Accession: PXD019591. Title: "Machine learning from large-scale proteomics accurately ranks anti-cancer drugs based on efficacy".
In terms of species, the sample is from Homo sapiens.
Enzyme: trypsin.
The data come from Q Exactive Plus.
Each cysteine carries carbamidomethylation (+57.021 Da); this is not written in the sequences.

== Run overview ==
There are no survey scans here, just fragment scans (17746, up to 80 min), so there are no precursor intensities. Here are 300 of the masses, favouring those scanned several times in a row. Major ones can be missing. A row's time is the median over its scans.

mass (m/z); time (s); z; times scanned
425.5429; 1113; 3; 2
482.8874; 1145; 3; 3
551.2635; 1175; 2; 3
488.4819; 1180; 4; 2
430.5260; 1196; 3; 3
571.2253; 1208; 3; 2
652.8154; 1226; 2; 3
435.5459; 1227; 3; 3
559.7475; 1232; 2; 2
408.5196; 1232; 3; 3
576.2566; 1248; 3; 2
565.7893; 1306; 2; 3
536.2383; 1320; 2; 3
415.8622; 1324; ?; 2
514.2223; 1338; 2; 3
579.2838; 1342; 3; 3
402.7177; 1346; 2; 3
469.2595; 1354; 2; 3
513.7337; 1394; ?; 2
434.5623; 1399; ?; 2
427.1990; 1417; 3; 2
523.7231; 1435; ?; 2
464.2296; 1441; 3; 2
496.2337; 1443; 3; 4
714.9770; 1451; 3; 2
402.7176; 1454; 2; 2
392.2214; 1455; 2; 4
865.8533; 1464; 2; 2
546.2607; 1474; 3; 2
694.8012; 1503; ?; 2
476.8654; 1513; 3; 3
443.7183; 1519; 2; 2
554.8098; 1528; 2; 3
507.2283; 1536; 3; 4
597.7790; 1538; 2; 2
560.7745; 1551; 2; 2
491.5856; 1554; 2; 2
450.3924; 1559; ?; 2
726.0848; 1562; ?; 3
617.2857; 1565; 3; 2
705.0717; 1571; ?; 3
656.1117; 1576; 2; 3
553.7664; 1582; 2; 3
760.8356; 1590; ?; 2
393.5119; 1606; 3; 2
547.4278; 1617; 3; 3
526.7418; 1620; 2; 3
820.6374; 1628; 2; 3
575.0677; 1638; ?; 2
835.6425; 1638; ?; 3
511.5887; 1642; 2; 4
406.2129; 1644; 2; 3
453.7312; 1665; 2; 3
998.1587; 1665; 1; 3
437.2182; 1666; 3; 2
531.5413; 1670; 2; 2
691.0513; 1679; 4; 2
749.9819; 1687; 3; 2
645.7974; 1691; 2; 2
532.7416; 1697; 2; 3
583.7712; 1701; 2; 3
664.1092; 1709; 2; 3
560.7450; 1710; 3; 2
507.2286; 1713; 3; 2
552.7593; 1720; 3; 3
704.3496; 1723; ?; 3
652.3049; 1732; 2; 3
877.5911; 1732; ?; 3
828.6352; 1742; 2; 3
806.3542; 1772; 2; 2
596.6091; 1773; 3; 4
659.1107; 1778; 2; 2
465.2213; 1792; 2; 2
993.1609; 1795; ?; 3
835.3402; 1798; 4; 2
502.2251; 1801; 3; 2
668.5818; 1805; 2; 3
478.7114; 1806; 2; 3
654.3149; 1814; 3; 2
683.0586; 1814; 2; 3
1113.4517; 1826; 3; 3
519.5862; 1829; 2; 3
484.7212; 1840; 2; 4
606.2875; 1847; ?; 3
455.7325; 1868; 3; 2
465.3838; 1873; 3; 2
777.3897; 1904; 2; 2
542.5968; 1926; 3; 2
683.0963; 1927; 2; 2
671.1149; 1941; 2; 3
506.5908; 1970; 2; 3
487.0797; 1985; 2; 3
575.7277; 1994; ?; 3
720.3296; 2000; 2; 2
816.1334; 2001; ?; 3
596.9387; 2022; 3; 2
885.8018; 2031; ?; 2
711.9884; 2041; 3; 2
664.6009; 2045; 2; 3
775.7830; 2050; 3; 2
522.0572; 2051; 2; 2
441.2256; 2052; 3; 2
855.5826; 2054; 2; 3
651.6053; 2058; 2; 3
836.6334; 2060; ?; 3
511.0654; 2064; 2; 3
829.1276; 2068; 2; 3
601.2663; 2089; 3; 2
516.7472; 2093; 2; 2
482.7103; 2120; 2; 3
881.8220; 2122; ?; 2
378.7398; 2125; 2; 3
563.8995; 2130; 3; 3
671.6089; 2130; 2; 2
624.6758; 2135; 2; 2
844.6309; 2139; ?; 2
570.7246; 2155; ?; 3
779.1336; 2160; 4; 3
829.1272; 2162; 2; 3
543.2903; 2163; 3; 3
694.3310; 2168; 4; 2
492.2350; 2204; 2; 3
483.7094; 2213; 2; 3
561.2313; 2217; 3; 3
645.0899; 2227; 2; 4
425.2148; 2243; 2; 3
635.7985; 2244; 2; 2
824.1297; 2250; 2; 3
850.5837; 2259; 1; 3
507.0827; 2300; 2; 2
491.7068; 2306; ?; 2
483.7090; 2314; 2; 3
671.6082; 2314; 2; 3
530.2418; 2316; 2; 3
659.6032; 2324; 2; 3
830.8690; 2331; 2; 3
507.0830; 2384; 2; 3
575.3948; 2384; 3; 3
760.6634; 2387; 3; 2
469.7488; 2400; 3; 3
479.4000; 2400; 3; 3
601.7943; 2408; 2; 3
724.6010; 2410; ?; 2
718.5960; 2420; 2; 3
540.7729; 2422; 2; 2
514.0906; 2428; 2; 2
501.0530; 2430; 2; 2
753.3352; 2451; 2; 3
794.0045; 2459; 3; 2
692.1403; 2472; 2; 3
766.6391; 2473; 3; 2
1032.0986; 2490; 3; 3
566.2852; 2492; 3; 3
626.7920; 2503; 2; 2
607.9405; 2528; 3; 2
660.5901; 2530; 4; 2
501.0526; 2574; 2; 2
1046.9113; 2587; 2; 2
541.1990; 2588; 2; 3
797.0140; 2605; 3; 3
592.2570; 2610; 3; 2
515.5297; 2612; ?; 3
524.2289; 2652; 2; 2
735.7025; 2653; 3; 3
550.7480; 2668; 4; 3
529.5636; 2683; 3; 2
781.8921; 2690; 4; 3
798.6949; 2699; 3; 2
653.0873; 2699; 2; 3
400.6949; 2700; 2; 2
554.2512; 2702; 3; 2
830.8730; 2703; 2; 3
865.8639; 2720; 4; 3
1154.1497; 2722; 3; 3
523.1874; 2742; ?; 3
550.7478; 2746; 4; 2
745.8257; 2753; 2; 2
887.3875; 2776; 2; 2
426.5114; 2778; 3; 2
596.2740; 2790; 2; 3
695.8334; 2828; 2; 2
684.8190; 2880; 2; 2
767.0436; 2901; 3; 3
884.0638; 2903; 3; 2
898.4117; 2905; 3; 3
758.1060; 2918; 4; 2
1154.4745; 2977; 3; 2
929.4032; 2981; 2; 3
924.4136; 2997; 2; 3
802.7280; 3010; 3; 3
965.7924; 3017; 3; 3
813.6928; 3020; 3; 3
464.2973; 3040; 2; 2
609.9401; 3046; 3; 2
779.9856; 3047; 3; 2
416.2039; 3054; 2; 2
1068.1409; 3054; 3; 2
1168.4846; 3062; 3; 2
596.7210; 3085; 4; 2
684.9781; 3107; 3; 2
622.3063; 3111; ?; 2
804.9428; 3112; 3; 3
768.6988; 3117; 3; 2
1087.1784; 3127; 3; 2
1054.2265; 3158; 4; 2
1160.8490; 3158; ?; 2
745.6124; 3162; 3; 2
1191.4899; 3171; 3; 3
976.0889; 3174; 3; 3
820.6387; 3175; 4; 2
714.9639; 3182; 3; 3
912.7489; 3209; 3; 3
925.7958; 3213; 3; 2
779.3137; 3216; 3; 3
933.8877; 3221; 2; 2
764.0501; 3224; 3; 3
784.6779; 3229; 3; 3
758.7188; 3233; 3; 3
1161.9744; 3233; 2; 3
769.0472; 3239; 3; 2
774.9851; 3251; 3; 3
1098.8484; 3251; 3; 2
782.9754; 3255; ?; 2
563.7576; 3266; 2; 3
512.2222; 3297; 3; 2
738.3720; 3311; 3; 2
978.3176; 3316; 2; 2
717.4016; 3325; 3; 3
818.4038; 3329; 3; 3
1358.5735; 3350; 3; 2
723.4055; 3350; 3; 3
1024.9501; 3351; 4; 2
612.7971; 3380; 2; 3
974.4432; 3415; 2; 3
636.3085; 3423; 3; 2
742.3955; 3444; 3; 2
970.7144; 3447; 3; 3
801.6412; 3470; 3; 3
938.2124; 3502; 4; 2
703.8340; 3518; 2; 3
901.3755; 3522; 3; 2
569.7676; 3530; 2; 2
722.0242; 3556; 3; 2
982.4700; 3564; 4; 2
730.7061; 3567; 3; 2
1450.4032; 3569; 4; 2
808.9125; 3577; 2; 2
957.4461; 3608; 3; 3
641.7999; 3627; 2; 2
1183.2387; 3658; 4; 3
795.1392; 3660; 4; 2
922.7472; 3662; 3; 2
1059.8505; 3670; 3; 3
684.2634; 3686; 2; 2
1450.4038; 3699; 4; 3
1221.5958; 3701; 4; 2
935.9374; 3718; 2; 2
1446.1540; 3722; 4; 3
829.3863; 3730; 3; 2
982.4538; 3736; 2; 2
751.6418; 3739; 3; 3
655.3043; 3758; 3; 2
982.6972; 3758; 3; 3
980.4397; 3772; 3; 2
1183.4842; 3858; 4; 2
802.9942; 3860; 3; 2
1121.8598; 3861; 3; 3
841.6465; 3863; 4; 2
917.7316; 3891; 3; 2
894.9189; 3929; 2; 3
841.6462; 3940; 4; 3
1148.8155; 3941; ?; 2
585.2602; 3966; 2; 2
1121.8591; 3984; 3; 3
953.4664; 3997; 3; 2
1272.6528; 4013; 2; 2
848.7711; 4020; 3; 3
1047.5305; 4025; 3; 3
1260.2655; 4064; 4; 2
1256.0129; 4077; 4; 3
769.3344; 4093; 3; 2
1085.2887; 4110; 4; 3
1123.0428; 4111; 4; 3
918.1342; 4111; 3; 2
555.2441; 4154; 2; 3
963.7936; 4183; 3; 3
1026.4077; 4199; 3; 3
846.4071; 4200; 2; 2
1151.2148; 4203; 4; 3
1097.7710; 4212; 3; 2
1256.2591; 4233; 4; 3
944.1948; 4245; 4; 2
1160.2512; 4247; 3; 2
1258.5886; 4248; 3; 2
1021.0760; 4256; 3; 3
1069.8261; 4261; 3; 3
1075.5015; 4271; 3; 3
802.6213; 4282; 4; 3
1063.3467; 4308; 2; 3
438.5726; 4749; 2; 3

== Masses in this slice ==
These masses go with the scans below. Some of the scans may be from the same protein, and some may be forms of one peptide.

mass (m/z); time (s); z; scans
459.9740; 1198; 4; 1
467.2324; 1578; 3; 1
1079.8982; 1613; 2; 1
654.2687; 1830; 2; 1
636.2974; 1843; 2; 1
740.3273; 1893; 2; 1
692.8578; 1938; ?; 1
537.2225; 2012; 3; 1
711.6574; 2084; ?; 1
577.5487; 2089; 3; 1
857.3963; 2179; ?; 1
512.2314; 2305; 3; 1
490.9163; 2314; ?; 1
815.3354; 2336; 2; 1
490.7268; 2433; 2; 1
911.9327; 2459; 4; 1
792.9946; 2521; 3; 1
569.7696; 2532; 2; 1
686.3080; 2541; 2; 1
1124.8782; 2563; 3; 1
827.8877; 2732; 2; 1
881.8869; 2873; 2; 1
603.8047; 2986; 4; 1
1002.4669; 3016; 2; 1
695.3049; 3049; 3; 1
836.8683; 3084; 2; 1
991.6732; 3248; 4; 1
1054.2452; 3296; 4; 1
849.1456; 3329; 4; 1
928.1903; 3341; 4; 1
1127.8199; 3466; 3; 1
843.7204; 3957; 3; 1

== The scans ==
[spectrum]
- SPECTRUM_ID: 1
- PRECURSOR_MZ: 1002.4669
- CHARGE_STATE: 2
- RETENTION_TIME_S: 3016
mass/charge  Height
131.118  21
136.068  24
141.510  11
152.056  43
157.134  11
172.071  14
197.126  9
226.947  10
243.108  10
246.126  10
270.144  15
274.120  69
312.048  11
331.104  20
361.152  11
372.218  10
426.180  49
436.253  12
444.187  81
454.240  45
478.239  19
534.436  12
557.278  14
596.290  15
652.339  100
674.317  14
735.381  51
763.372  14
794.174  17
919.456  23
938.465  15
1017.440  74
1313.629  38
Candidate sequences: {"LCSTIGLNQPST(ph)PTHAAGV": 0.75, "LCSTIGLNQPS(ph)TPTHAAGV": 0.10}
From: Dual specificity mitogen-activated protein kinase kinase 1 (MAP2K1, Q02750)
Interpreted peaks (best match):
internal-NQ	243.108
a2	246.126
b2	274.120
b3	361.152
b4-H2O	444.187
y5	454.240
internal-PTHAA	478.239
b5-H2O	557.278
y7	652.339
y8-H3PO4	735.381
y10-H3PO4	919.456
y10	1017.440

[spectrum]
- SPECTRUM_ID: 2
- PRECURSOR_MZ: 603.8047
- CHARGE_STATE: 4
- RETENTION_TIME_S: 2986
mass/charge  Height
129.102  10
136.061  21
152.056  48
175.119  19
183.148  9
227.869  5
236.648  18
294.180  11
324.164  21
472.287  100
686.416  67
Candidate sequences: {"SVHIST(ph)PEKEPCAPLTIPSIR": 0.45, "SVHIS(ph)TPEKEPCAPLTIPSIR": 0.15}
From: Protein ITPRID2 (ITPRID2, P28290), if the peptide is right
Interpreted peaks (best match):
y1	175.119
y4 2+	236.648
b3	324.164
y4	472.287
y6	686.416

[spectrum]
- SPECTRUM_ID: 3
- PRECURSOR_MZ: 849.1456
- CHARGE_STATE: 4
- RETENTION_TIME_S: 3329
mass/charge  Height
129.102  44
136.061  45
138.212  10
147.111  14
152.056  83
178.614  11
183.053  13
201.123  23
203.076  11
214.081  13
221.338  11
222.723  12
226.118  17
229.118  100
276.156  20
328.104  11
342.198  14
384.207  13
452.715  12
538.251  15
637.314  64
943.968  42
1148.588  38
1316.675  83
Candidate sequences: {"VELPSEEQVSGS(ph)QGPSEEKPAPLATEVFDEK": 0.30, "VELPSEEQVS(ph)GSQGPSEEKPAPLATEVFDEK": 0.30, "VELPS(ph)EEQVSGSQGPSEEKPAPLATEVFDEK": 0.25}
From: A-kinase anchor protein 12 (AKAP12, Q02952)
Interpreted peaks (best match):
y1-H2O	129.102
y1	147.111
a2	201.123
b2	229.118
y2	276.156
b3	342.198
y4	538.251
y5	637.314
y17 2+	943.968
y10	1148.588
y12	1316.675

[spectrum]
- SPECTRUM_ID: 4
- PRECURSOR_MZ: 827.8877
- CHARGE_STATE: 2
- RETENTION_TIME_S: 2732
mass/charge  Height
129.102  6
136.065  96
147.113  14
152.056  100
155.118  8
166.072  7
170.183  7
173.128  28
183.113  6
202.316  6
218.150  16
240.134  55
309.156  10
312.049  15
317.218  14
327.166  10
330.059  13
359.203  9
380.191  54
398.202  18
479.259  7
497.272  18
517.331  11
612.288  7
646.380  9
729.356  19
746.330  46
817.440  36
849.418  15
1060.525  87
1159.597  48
Candidate sequences: {"S(ph)IGSAVDQGNESIVAK": 0.98}
From: Rac GTPase-activating protein 1 (RACGAP1, Q9H0H5)
Interpreted peaks:
y1-H2O	129.102
y1	147.113
b2-H3PO4	183.113
y2	218.150
b3-H3PO4	240.134
y3	317.218
b4-H3PO4	327.166
b5-H3PO4	398.202
b6-H3PO4	497.272
y5	517.331
y6	646.380
y8	817.440
y10	1060.525
y11	1159.597

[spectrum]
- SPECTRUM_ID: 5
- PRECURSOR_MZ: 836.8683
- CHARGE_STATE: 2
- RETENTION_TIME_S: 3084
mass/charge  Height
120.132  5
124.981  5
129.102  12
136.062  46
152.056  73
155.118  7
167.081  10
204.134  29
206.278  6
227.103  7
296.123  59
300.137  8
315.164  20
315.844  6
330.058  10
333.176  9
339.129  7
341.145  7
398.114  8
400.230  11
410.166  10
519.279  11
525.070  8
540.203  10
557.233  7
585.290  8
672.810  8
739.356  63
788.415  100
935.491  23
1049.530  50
Candidate sequences: {"VMS(ph)PENFPTASVEGK": 0.99}
From: Chromodomain-helicase-DNA-binding protein 9 (CHD9, Q3L8U1)
Interpreted peaks:
y1-H2O	129.102
y2	204.134
internal-PE	227.103
b3-H3PO4	300.137
y3-H2O	315.164
y3	333.176
internal-PEN	341.145
b3	398.114
y5	519.279
internal-PTASVE	585.290
y8	788.415
y9	935.491
y10	1049.530

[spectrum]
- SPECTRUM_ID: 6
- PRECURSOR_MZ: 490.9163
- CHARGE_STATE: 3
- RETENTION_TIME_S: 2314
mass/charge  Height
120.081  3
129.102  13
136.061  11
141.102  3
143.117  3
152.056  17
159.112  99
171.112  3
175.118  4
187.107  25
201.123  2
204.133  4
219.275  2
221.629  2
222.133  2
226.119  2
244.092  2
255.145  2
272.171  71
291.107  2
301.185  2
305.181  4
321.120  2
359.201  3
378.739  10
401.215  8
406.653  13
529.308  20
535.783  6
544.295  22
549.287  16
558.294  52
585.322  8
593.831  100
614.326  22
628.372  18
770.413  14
Candidate sequences: {"SVVS(ph)FDKVKEPR": 0.99}
From: Scaffold attachment factor B1 (SAFB, Q15424)
Interpreted peaks:
imm. F	120.081
a2	159.112
y1	175.118
b2	187.107
y2-NH3	255.145
y2	272.171
y6 2+	378.739
y3	401.215
y4	529.308
y9-H3PO4 2+	544.295
y10-H3PO4 2+	593.831
y5	628.372

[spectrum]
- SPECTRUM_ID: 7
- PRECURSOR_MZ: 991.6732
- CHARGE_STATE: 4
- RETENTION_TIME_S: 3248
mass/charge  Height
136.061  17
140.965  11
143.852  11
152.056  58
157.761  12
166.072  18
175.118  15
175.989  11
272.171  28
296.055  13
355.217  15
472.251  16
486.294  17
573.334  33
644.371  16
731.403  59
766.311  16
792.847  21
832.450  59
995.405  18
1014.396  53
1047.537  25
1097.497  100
Candidate sequences: {"GSVSHSECST(ph)PPQS(ph)PLNIDTLSSCSQSQTSASTLPR": 0.15, "GSVSHS(ph)ECSTPPQS(ph)PLNIDTLSSCSQSQTSASTLPR": 0.05, "GSVSHSECS(ph)TPPQS(ph)PLNIDTLSSCSQSQTSASTLPR": 0.05, "GSVS(ph)HSECSTPPQS(ph)PLNIDTLSSCSQSQTSASTLPR": 0.05}
From: Disks large homolog 5 (DLG5, Q8TDM6), if the peptide is right
Interpreted peaks (best match):
y1	175.118
y2	272.171
y5	573.334
y6	644.371
y7	731.403
y8	832.450
b10-H3PO4	1014.396
y10	1047.537

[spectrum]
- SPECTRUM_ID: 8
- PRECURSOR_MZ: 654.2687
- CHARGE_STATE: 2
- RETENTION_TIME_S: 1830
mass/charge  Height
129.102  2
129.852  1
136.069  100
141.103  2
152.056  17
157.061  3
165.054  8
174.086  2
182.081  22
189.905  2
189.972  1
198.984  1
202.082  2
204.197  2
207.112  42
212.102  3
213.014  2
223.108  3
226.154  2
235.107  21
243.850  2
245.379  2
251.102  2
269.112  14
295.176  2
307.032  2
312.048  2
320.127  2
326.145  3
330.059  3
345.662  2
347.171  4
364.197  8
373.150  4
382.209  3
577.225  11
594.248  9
Candidate sequences: {"YASS(ph)PKPNNSY": 0.50, "YAS(ph)SPKPNNSY": 0.10}
From: Glucocorticoid-induced transcript 1 protein (GLCCI1, Q86VQ1), if the peptide is right
Interpreted peaks (best match):
y1	182.081
a2	207.112
b2	235.107
y2-H2O	251.102
y2	269.112
internal-PNN	326.145
y5-NH3	577.225
y5	594.248

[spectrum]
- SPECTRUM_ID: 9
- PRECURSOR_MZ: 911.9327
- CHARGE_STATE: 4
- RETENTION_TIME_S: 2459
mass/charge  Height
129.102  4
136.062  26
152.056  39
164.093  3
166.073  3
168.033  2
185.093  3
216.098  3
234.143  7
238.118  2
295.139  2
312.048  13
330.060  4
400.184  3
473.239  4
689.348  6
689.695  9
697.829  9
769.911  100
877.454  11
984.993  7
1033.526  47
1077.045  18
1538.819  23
Candidate sequences: {"TKDQPDGSSLS(ph)PAQSPSQSQPPAASSLREPGLESK": 0.40, "TKDQPDGSS(ph)LSPAQSPSQSQPPAASSLREPGLESK": 0.10, "TKDQPDGS(ph)SLSPAQSPSQSQPPAASSLREPGLESK": 0.05}
From: Myosin phosphatase Rho-interacting protein (MPRIP, Q6WCQ1), if the peptide is right
Interpreted peaks (best match):
y1-H2O	129.102
internal-SP	185.093
internal-QS	216.098
y2	234.143
internal-QSPS	400.184
b4	473.239
y20 3+	689.348
b14-H3PO4 2+	697.829
y15 2+	769.911
y17 2+	877.454
y19 2+	984.993
y20 2+	1033.526
y21 2+	1077.045
y15	1538.819

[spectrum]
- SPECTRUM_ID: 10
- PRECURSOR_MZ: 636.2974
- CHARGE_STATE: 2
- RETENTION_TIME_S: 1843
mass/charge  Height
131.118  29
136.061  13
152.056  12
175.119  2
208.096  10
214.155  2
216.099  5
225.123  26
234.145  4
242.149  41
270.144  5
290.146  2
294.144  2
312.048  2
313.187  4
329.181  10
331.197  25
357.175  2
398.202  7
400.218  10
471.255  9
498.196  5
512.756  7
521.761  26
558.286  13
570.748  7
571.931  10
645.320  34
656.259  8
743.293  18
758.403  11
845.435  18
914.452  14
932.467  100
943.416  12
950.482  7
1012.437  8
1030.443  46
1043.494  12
Candidate sequences: {"IQSSLSSAS(ph)PSK": 0.99}
From: ORC ubiquitin ligase 1 (OBI1, Q5W0B1)
Interpreted peaks:
a2	214.155
internal-QS	216.099
b2-NH3	225.123
y2	234.145
b2	242.149
y3-H2O	313.187
b3	329.181
y3	331.197
b4-H2O	398.202
y4-H3PO4	400.218
y5-H3PO4	471.255
y4	498.196
y6-H3PO4	558.286
y11-H2O 2+	570.748
y7-H3PO4	645.320
y6	656.259
y7	743.293
y8-H3PO4	758.403
y9-H3PO4	845.435
y10-H3PO4	932.467
y9	943.416
y10-H2O	1012.437
y10	1030.443

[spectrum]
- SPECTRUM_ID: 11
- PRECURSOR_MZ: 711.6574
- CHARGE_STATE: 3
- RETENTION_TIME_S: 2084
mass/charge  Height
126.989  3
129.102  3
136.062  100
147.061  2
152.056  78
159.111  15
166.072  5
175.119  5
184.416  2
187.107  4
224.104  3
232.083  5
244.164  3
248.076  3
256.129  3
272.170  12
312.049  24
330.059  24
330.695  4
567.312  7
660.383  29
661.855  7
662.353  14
Candidate sequences: {"SVSASSGPCS(ph)PAAPHPPPPPR": 0.55, "SVSASS(ph)GPCSPAAPHPPPPPR": 0.15, "SVS(ph)ASSGPCSPAAPHPPPPPR": 0.10, "SVSAS(ph)SGPCSPAAPHPPPPPR": 0.10}
From: Protein FAM83A (FAM83A, Q86UY5)
Interpreted peaks (best match):
a2	159.111
y1	175.119
b2	187.107
b3-H2O	256.129
y2	272.170
y6 2+	330.695
y11 2+	567.312
y6	660.383

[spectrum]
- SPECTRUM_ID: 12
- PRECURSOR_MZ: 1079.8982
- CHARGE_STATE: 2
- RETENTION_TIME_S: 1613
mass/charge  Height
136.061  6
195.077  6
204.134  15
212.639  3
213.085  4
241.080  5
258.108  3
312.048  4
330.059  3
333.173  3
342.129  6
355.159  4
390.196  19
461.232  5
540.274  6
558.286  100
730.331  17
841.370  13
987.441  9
Candidate sequences: {"ETEEQDS(ph)DSAEQGDPAGEGK": 0.35, "ET(ph)EEQDSDSAEQGDPAGEGK": 0.25, "ETEEQDSDS(ph)AEQGDPAGEGK": 0.25}
From: Tripartite motif-containing protein 16 (TRIM16, O95361)
Interpreted peaks (best match):
y2	204.134
b2-H2O	213.085
internal-EQ	258.108
y3	333.173
b3-H2O	342.129
internal-PAGE	355.159
y4	390.196
y5	461.232
y6-H2O	540.274
y6	558.286
y8	730.331
y9-NH3	841.370
y10	987.441

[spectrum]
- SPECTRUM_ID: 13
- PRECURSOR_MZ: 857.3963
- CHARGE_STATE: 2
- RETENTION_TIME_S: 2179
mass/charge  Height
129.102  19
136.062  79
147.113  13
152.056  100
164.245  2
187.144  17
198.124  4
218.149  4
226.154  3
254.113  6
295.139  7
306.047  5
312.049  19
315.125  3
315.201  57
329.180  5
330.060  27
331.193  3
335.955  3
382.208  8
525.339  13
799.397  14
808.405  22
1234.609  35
Candidate sequences: {"TLNAET(ph)PKSS(ph)PLPAK": 0.30, "T(ph)LNAETPKSS(ph)PLPAK": 0.25, "TLNAETPKS(ph)S(ph)PLPAK": 0.10, "T(ph)LNAET(ph)PKSSPLPAK": 0.05}
From: 7SK snRNA methylphosphate capping enzyme (MEPCE, Q7L2J0), if the peptide is right
Interpreted peaks (best match):
y1-H2O	129.102
y1	147.113
a2	187.144
y2	218.149
y3	315.201
b3	329.180
b4-H2O	382.208
y5	525.339
precursor-H3PO4 2+	808.405

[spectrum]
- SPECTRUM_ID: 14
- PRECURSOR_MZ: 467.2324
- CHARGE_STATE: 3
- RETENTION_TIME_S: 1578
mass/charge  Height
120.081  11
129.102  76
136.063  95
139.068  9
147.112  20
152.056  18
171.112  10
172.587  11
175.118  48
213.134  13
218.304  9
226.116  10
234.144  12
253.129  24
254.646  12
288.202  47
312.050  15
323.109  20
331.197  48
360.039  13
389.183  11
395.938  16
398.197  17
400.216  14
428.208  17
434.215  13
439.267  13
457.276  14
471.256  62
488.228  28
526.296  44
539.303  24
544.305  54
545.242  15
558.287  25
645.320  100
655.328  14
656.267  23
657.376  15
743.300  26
Compared with scan 10, the neutral mass is about 128.10 Da heavier. Recurring here: scan 10's y2, y3, y6 and y7. Shifted by that mass: scan 10's b3 to 457.276 (b4 here).
Candidate sequences: {"KIQSSLSSAS(ph)PSK": 0.98}
From: ORC ubiquitin ligase 1 (OBI1, Q5W0B1)
Interpreted peaks:
y1-H2O	129.102
y1	147.112
y2	234.144
y3	331.197
y4-H3PO4	400.216
b4-H2O	439.267
b4	457.276
y5-H3PO4	471.256
b5-H2O	526.296
b5	544.305
y6-H3PO4	558.287
y7-H3PO4	645.320
y6	656.267
y7	743.300

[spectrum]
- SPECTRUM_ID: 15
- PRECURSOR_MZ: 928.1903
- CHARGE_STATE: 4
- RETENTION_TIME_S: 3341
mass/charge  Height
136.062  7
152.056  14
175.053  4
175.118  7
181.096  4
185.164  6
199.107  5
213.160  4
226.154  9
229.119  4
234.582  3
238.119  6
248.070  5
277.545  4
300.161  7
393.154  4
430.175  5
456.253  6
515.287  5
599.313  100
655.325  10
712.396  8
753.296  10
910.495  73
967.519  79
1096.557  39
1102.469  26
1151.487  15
Candidate sequences: {"SCLS(ph)PKPPQGQEQQGQEDEVVLVEGPTLPETPR": 0.85}
From: NFATC2-interacting protein (NFATC2IP, Q8NCF5)
Interpreted peaks:
y1	175.118
internal-PT-H2O	181.096
internal-VL-CO	185.164
internal-PT	199.107
internal-VL	213.160
internal-PK	226.154
internal-EV	229.119
b2	248.070
y5 2+	300.161
internal-S(ph)PK	393.154
b4-H3PO4	430.175
y5	599.313
b6-H3PO4	655.325
y6	712.396
b6	753.296
y8	910.495
y9	967.519
y10	1096.557

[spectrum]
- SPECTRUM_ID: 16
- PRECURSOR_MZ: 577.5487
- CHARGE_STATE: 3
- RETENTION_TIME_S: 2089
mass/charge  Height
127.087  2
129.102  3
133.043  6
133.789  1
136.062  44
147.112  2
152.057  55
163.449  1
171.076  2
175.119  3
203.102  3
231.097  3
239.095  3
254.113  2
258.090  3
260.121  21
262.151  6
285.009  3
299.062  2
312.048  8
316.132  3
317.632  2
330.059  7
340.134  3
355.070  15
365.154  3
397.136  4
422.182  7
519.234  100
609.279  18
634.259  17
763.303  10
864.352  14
Candidate sequences: {"GSHT(ph)MLCTEDPCSR": 0.55, "GS(ph)HTMLCTEDPCSR": 0.45}
From: Desmoglein-3 (DSG3, P32926)
Interpreted peaks (best match):
imm. C(cam)	133.043
y1	175.119
internal-TE-CO	203.102
internal-TE	231.097
internal-PC	258.090
y4 2+	260.121
y2	262.151
y5 2+	317.632
b4-H3PO4	365.154
y3	422.182
y4	519.234
b6-H3PO4	609.279
y5	634.259
y6	763.303
y7	864.352

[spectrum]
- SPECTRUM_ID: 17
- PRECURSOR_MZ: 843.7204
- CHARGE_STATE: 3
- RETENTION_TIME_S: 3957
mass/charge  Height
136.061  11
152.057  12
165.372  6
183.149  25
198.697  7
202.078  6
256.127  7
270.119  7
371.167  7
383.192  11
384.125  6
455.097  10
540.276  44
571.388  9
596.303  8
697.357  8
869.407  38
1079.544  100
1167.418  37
Candidate sequences: {"GPLTS(ph)GSDEENVALPLGDNVLTHN": 0.40, "GPLTSGS(ph)DEENVALPLGDNVLTHN": 0.30, "GPLT(ph)SGSDEENVALPLGDNVLTHN": 0.20}
From: Cytoplasmic dynein 1 light intermediate chain 2 (DYNC1LI2, O43237)
Interpreted peaks (best match):
y2	270.119
y3	371.167
internal-PLGD	383.192
y10 2+	540.276
internal-PLGDNV	596.303
y6	697.357
y8	869.407
y10	1079.544
b11	1167.418

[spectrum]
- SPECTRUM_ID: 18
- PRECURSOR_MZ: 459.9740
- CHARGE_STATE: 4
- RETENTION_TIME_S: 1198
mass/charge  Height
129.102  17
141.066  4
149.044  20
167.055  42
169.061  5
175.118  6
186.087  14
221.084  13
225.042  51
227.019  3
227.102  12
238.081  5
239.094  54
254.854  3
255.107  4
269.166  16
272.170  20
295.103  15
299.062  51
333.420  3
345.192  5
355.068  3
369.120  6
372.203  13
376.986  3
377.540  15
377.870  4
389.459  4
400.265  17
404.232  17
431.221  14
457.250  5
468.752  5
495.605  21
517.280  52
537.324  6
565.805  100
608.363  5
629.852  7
Candidate sequences: {"ANS(ph)PEKPPEAGAAHKPR": 0.99}
From: Leucine-rich repeat and WD repeat-containing protein 1 (LRWD1, Q9UFC0)
Interpreted peaks:
b2-NH3	169.061
y1	175.118
b2	186.087
internal-PE	227.102
b3-H3PO4	255.107
y4 2+	269.166
y2	272.170
y10 3+	345.192
y11 3+	377.540
y3	400.265
y8 2+	404.232
y9 2+	468.752
y14 3+	495.605
y10 2+	517.280
y4	537.324
y11 2+	565.805
y5	608.363
y12 2+	629.852

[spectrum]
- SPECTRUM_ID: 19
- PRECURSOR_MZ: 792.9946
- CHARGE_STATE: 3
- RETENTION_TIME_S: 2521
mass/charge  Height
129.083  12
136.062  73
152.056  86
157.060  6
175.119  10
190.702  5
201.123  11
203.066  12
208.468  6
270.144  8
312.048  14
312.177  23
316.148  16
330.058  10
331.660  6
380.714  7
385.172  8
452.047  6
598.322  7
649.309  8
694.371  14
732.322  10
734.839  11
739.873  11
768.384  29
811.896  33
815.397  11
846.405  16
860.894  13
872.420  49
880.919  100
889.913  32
Candidate sequences: {"SDLS(ph)SSSGS(ph)LSLSHGSSSLEHR": 0.15, "SDLS(ph)SSSGSLSLS(ph)HGSSSLEHR": 0.15, "SDLS(ph)SSSGSLS(ph)LSHGSSSLEHR": 0.10, "SDLSSS(ph)SGS(ph)LSLSHGSSSLEHR": 0.10}
From: Rho guanine nucleotide exchange factor 10 (ARHGEF10, O15013), if the peptide is right
Interpreted peaks (best match):
y1	175.119
b2	203.066
y2	312.177
b3	316.148
b4-H3PO4	385.172
y14-H3PO4 2+	739.873
y15-H3PO4 2+	768.384
y16-H3PO4 2+	811.896
y7	815.397
y8	872.420

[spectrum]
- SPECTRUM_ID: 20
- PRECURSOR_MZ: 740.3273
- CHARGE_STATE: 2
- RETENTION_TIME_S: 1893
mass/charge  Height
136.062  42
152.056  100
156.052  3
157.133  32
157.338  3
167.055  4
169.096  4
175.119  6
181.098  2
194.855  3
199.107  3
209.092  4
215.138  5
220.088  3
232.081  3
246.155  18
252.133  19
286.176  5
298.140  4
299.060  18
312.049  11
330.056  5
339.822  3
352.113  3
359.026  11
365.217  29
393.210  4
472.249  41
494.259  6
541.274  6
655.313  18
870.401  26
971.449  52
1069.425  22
Candidate sequences: {"EPAITSQNS(ph)PEAR": 0.99}
From: Transcription elongation factor A protein 1 (TCEA1, P23193)
Interpreted peaks:
internal-PA	169.096
y1	175.119
a2	199.107
b2-H2O	209.092
internal-IT	215.138
y2	246.155
internal-AIT	286.176
b3	298.140
b4-H2O	393.210
y4	472.249
b5-H2O	494.259
y5-H3PO4	541.274
y6-H3PO4	655.313
y8-H3PO4	870.401
y9-H3PO4	971.449
y9	1069.425

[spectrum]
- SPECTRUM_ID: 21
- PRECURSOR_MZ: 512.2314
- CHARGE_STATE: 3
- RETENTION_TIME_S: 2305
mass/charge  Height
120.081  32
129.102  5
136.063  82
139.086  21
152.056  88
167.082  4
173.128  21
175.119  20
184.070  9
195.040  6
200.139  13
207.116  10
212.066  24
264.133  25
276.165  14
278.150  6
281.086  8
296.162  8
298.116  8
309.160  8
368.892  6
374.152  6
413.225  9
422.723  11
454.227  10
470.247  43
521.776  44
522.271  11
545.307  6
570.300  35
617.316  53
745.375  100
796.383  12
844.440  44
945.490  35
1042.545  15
Candidate sequences: {"NNS(ph)PPTVGAFGHTR": 0.99}
From: Ankyrin repeat and LEM domain-containing protein 2 (ANKLE2, Q86XL3)
Interpreted peaks:
imm. F	120.081
y1	175.119
y3 2+	207.116
b2-NH3	212.066
y2	276.165
internal-PPT-H2O	278.150
internal-PPT	296.162
b3-H3PO4	298.116
y5 2+	309.160
y3	413.225
y8 2+	422.723
y4	470.247
y10 2+	521.776
y11 2+	570.300
y5	617.316
y7	745.375
y8	844.440
y9	945.490
y10	1042.545

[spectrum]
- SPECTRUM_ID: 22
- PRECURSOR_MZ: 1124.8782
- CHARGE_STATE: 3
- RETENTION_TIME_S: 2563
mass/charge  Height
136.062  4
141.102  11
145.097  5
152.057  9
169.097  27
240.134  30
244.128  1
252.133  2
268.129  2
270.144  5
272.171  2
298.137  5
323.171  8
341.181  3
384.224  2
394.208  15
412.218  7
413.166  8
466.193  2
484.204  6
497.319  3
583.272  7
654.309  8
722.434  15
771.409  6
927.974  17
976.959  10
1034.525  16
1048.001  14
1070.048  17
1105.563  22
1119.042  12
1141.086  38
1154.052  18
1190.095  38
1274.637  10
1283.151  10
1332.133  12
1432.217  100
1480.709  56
Candidate sequences: {"TAPAAPAEDAVAAAAAAPSEPSEPSRPS(ph)PQPKPR": 0.75, "TAPAAPAEDAVAAAAAAPSEPS(ph)EPSRPSPQPKPR": 0.10, "TAPAAPAEDAVAAAAAAPSEPSEPS(ph)RPSPQPKPR": 0.05}
From: Pleckstrin homology-like domain family A member 2 (PHLDA2, Q53GA4)
Interpreted peaks (best match):
internal-AP-CO	141.102
a2	145.097
internal-AP	169.097
internal-APA	240.134
b3-H2O	252.133
b3	270.144
y2	272.171
internal-PAE	298.137
b4-H2O	323.171
b4	341.181
a5	384.224
b5-H2O	394.208
b5	412.218
internal-PAED	413.166
internal-PAEDA	484.204
y4	497.319
internal-PAEDAV	583.272
y6	722.434
y14-H3PO4 2+	771.409
y17-H3PO4 2+	927.974
y17 2+	976.959
y20-H3PO4 2+	1034.525
y19 2+	1048.001
y21-H3PO4 2+	1070.048
y22-H3PO4 2+	1105.563
y21 2+	1119.042
y23-H3PO4 2+	1141.086
y29-H3PO4 2+	1432.217

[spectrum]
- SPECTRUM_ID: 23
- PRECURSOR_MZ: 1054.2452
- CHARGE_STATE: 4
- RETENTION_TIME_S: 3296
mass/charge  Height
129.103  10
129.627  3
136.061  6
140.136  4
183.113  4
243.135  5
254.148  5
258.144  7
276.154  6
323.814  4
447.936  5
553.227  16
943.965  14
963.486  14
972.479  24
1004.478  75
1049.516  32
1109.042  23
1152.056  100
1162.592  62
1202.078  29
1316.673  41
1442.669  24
Candidate sequences: {"LSAEYEKVELPS(ph)EEQVSGSQGPSEEKPAPLATEVFDEK": 0.50, "LSAEYEKVELPSEEQVS(ph)GSQGPSEEKPAPLATEVFDEK": 0.05}
From: A-kinase anchor protein 12 (AKAP12, Q02952), if the peptide is right
Interpreted peaks (best match):
y1-H2O	129.103
b2-H2O	183.113
internal-EL	243.135
b3-H2O	254.148
y2-H2O	258.144
y2	276.154
y17 2+	943.965
y18-H2O 2+	963.486
y18 2+	972.479
b9	1049.516
y22 2+	1152.056
b10	1162.592
y12	1316.673

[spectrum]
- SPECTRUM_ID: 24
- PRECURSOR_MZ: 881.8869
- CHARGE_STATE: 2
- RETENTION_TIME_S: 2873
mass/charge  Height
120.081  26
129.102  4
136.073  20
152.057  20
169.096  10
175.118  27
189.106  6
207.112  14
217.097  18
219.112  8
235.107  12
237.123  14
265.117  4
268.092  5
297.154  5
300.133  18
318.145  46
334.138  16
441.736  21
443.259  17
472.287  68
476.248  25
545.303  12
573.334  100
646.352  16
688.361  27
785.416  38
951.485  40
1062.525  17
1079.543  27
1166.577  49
Candidate sequences: {"FSTYSQS(ph)PPDTPSLR": 0.99}
From: Rho family-interacting cell polarization regulator 1 (RIPOR1, Q6ZS17)
Interpreted peaks:
imm. F	120.081
imm. Y	136.073
y1	175.118
a2	207.112
b2-H2O	217.097
b2	235.107
internal-TY-CO	237.123
internal-TY	265.117
b3-H2O	318.145
y8 2+	441.736
y4	472.287
y9-H3PO4 2+	476.248
y5	573.334
y6	688.361
y7	785.416
y9-H3PO4	951.485
y10-H3PO4	1079.543
y11-H3PO4	1166.577

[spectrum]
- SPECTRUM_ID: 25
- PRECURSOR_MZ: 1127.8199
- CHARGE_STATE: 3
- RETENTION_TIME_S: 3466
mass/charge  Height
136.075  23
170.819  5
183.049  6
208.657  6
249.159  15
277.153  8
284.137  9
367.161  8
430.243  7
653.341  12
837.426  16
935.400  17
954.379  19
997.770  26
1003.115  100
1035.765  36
Candidate sequences: {"LYPPGDEEEAELADSSGLYHEGSPSPGS(ph)PWK": 0.55}
From: NFATC2-interacting protein (NFATC2IP, Q8NCF5), if the peptide is right
Interpreted peaks:
imm. Y	136.075
a2	249.159
b2	277.153
y6-H2O 2+	367.161
y3	430.243
y6-H3PO4	653.341
y8-H3PO4	837.426
y8	935.400
y29 3+	1035.765

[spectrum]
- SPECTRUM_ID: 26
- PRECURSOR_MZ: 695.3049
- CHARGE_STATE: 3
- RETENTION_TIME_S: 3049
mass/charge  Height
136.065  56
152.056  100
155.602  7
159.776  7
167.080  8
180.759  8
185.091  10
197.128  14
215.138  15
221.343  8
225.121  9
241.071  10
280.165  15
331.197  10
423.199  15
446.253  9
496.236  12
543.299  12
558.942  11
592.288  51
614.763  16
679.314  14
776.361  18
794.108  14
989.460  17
Candidate sequences: {"ELDPSLVSANDS(ph)PSGMQTR": 0.55}
From: Telomere-associated protein RIF1 (RIF1, Q5UIP0), if the peptide is right
Interpreted peaks:
a2	215.138
b2-H2O	225.121
y8-H3PO4 2+	423.199
y5	592.288
y6	679.314
y7	776.361

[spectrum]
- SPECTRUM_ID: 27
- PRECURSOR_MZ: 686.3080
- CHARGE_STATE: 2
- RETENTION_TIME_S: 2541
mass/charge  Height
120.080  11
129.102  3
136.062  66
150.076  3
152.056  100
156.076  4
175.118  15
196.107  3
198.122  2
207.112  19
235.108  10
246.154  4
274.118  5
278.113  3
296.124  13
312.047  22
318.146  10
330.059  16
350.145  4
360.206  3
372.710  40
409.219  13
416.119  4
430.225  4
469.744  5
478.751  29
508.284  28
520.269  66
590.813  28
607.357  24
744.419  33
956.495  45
Candidate sequences: {"SFT(ph)PDHVVYAR": 0.99}
From: Caveolae-associated protein 1 (CAVIN1, Q6NZI2)
Interpreted peaks:
imm. F	120.080
y1	175.118
a2	207.112
b2	235.108
y2	246.154
b3-H3PO4	318.146
internal-PDH	350.145
y6 2+	372.710
y3	409.219
b3	416.119
y7 2+	430.225
y8-H2O 2+	469.744
y8 2+	478.751
y4	508.284
y9-H3PO4 2+	520.269
y5	607.357
y6	744.419
y8	956.495

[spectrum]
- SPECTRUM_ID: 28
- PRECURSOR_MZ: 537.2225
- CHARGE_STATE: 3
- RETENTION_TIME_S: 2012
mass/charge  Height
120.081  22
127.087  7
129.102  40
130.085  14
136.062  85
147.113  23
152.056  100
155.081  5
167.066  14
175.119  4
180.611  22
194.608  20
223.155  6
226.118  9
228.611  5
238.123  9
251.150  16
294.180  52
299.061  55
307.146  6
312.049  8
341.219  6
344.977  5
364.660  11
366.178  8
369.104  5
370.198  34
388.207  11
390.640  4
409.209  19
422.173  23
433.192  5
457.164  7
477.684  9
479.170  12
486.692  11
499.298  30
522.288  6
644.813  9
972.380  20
Candidate sequences: {"HIHSSS(ph)DDEIDFK": 0.60, "HIHSS(ph)SDDEIDFK": 0.25, "HIHS(ph)SSDDEIDFK": 0.15}
From: Serine/threonine-protein phosphatase 6 regulatory subunit 3 (PPP6R3, Q5H9R7)
Interpreted peaks (best match):
imm. F	120.081
y1-H2O	129.102
y1-NH3	130.085
y1	147.113
b3 2+	194.608
a2	223.155
b4 2+	238.123
b2	251.150
y2	294.180
b3-H2O	370.198
b3	388.207
y3	409.209
y4	522.288

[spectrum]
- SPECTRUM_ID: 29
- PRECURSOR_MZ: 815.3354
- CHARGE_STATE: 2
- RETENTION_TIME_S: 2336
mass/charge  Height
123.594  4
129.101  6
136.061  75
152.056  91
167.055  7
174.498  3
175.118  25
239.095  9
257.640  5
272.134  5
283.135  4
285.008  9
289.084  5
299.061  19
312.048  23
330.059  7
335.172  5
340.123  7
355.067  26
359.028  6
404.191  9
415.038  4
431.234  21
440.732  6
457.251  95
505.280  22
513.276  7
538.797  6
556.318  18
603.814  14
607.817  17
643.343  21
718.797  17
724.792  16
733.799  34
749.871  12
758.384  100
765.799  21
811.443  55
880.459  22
Candidate sequences: {"NSSS(ph)PVS(ph)PASVPGQR": 0.65, "NS(ph)SSPVS(ph)PASVPGQR": 0.20, "NSS(ph)SPVS(ph)PASVPGQR": 0.10}
From: Probable E3 ubiquitin-protein ligase IRF2BPL (IRF2BPL, Q9H1B7)
Interpreted peaks (best match):
y1	175.118
y9-H3PO4 2+	440.732
y4	457.251
y11-H3PO4 2+	538.797
y5	556.318
y8	811.443
y9-H3PO4	880.459

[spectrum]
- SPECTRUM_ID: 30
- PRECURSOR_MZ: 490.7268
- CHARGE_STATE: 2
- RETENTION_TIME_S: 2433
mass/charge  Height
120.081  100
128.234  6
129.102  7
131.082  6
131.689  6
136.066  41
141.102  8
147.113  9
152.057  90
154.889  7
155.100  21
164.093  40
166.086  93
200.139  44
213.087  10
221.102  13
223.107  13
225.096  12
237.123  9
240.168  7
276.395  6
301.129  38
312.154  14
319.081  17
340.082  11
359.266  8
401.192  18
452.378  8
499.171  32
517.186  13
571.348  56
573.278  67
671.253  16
Candidate sequences: unassigned

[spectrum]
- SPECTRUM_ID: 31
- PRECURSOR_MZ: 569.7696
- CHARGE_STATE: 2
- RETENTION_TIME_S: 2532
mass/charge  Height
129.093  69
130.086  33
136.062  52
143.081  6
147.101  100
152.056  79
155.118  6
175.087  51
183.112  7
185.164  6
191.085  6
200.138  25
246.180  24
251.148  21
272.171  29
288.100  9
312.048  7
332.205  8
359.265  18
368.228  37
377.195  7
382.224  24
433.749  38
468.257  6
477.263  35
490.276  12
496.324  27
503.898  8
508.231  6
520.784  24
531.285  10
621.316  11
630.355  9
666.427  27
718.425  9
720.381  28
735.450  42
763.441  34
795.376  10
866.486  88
Candidate sequences: {"SSMS(ph)GLHLVK": 0.99}
From: Acetyl-CoA carboxylase 1 (ACACA, Q13085)
Interpreted peaks:
y1-NH3	130.086
y2	246.180
b3-H2O	288.100
y3	359.265
y7-H3PO4 2+	368.228
y8-H3PO4 2+	433.749
y9-H3PO4 2+	477.263
y4	496.324
precursor-H3PO4 2+	520.784
y6	666.427
y7-H3PO4	735.450
b8-H3PO4	795.376
y8-H3PO4	866.486

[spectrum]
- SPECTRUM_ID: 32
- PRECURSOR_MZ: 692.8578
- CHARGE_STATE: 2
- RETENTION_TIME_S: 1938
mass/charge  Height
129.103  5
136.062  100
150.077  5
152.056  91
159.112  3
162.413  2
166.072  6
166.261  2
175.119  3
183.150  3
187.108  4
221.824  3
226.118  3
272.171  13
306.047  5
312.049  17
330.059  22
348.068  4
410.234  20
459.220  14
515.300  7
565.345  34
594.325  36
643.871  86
Candidate sequences: {"SVAPLPPQRS(ph)PR": 0.99}
From: Rhotekin (RTKN, Q9BST9)
Interpreted peaks:
a2	159.112
y1	175.119
b2	187.108
y2	272.171
y7-H3PO4 2+	410.234
y7 2+	459.220
y9-H3PO4 2+	515.300
precursor-H3PO4 2+	643.871

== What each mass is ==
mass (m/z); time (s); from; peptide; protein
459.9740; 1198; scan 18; ANS(ph)PEKPPEAGAAHKPR; LRWD1
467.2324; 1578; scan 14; KIQSSLSSAS(ph)PSK; OBI1
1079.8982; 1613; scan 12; ETEEQDS(ph)DSAEQGDPAGEGK (site uncertain); TRIM16
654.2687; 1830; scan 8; YASS(ph)PKPNNSY (uncertain); GLCCI1, if the peptide is right
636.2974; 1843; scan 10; IQSSLSSAS(ph)PSK; OBI1
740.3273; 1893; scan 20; EPAITSQNS(ph)PEAR; TCEA1
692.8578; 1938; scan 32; SVAPLPPQRS(ph)PR; RTKN
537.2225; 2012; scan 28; HIHSSS(ph)DDEIDFK (site uncertain); PPP6R3
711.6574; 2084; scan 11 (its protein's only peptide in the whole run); SVSASSGPCS(ph)PAAPHPPPPPR (site uncertain); FAM83A (rests on one peptide)
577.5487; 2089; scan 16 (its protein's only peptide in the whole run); GSHT(ph)MLCTEDPCSR (site uncertain); DSG3 (rests on one peptide)
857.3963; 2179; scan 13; TLNAET(ph)PKSS(ph)PLPAK (only a guess); MEPCE, if the peptide is right
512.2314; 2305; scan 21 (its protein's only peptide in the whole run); NNS(ph)PPTVGAFGHTR; ANKLE2 (rests on one peptide)
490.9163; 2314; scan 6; SVVS(ph)FDKVKEPR; SAFB
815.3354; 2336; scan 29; NSSS(ph)PVS(ph)PASVPGQR (site uncertain); IRF2BPL
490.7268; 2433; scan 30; unassigned; -
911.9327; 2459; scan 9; TKDQPDGSSLS(ph)PAQSPSQSQPPAASSLREPGLESK (only a guess); MPRIP, if the peptide is right
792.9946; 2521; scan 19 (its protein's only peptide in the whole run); SDLS(ph)SSSGS(ph)LSLSHGSSSLEHR (only a guess); ARHGEF10, if the peptide is right (rests on one peptide)
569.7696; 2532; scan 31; SSMS(ph)GLHLVK; ACACA
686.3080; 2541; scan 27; SFT(ph)PDHVVYAR; CAVIN1
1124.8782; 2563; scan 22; TAPAAPAEDAVAAAAAAPSEPSEPSRPS(ph)PQPKPR (site uncertain); PHLDA2
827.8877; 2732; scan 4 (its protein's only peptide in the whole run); S(ph)IGSAVDQGNESIVAK; RACGAP1 (rests on one peptide)
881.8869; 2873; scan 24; FSTYSQS(ph)PPDTPSLR; RIPOR1
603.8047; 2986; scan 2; SVHIST(ph)PEKEPCAPLTIPSIR (only a guess); ITPRID2, if the peptide is right
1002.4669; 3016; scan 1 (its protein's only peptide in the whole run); LCSTIGLNQPST(ph)PTHAAGV (site uncertain); MAP2K1 (rests on one peptide)
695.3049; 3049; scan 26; ELDPSLVSANDS(ph)PSGMQTR (uncertain); RIF1, if the peptide is right
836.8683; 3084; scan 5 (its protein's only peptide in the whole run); VMS(ph)PENFPTASVEGK; CHD9 (rests on one peptide)
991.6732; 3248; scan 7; GSVSHSECST(ph)PPQS(ph)PLNIDTLSSCSQSQTSASTLPR (only a guess); DLG5, if the peptide is right
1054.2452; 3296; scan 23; LSAEYEKVELPS(ph)EEQVSGSQGPSEEKPAPLATEVFDEK (uncertain); AKAP12, if the peptide is right
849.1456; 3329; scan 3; VELPSEEQVSGS(ph)QGPSEEKPAPLATEVFDEK (site uncertain); AKAP12
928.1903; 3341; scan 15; SCLS(ph)PKPPQGQEQQGQEDEVVLVEGPTLPETPR; NFATC2IP
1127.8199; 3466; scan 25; LYPPGDEEEAELADSSGLYHEGSPSPGS(ph)PWK (uncertain); NFATC2IP, if the peptide is right
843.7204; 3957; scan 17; GPLTS(ph)GSDEENVALPLGDNVLTHN (site uncertain); DYNC1LI2

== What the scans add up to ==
- Scans 10 and 14: 2 peptides of ORC ubiquitin ligase 1 (OBI1, Q5W0B1). These scans cover residues 710-722 of its 726 residues.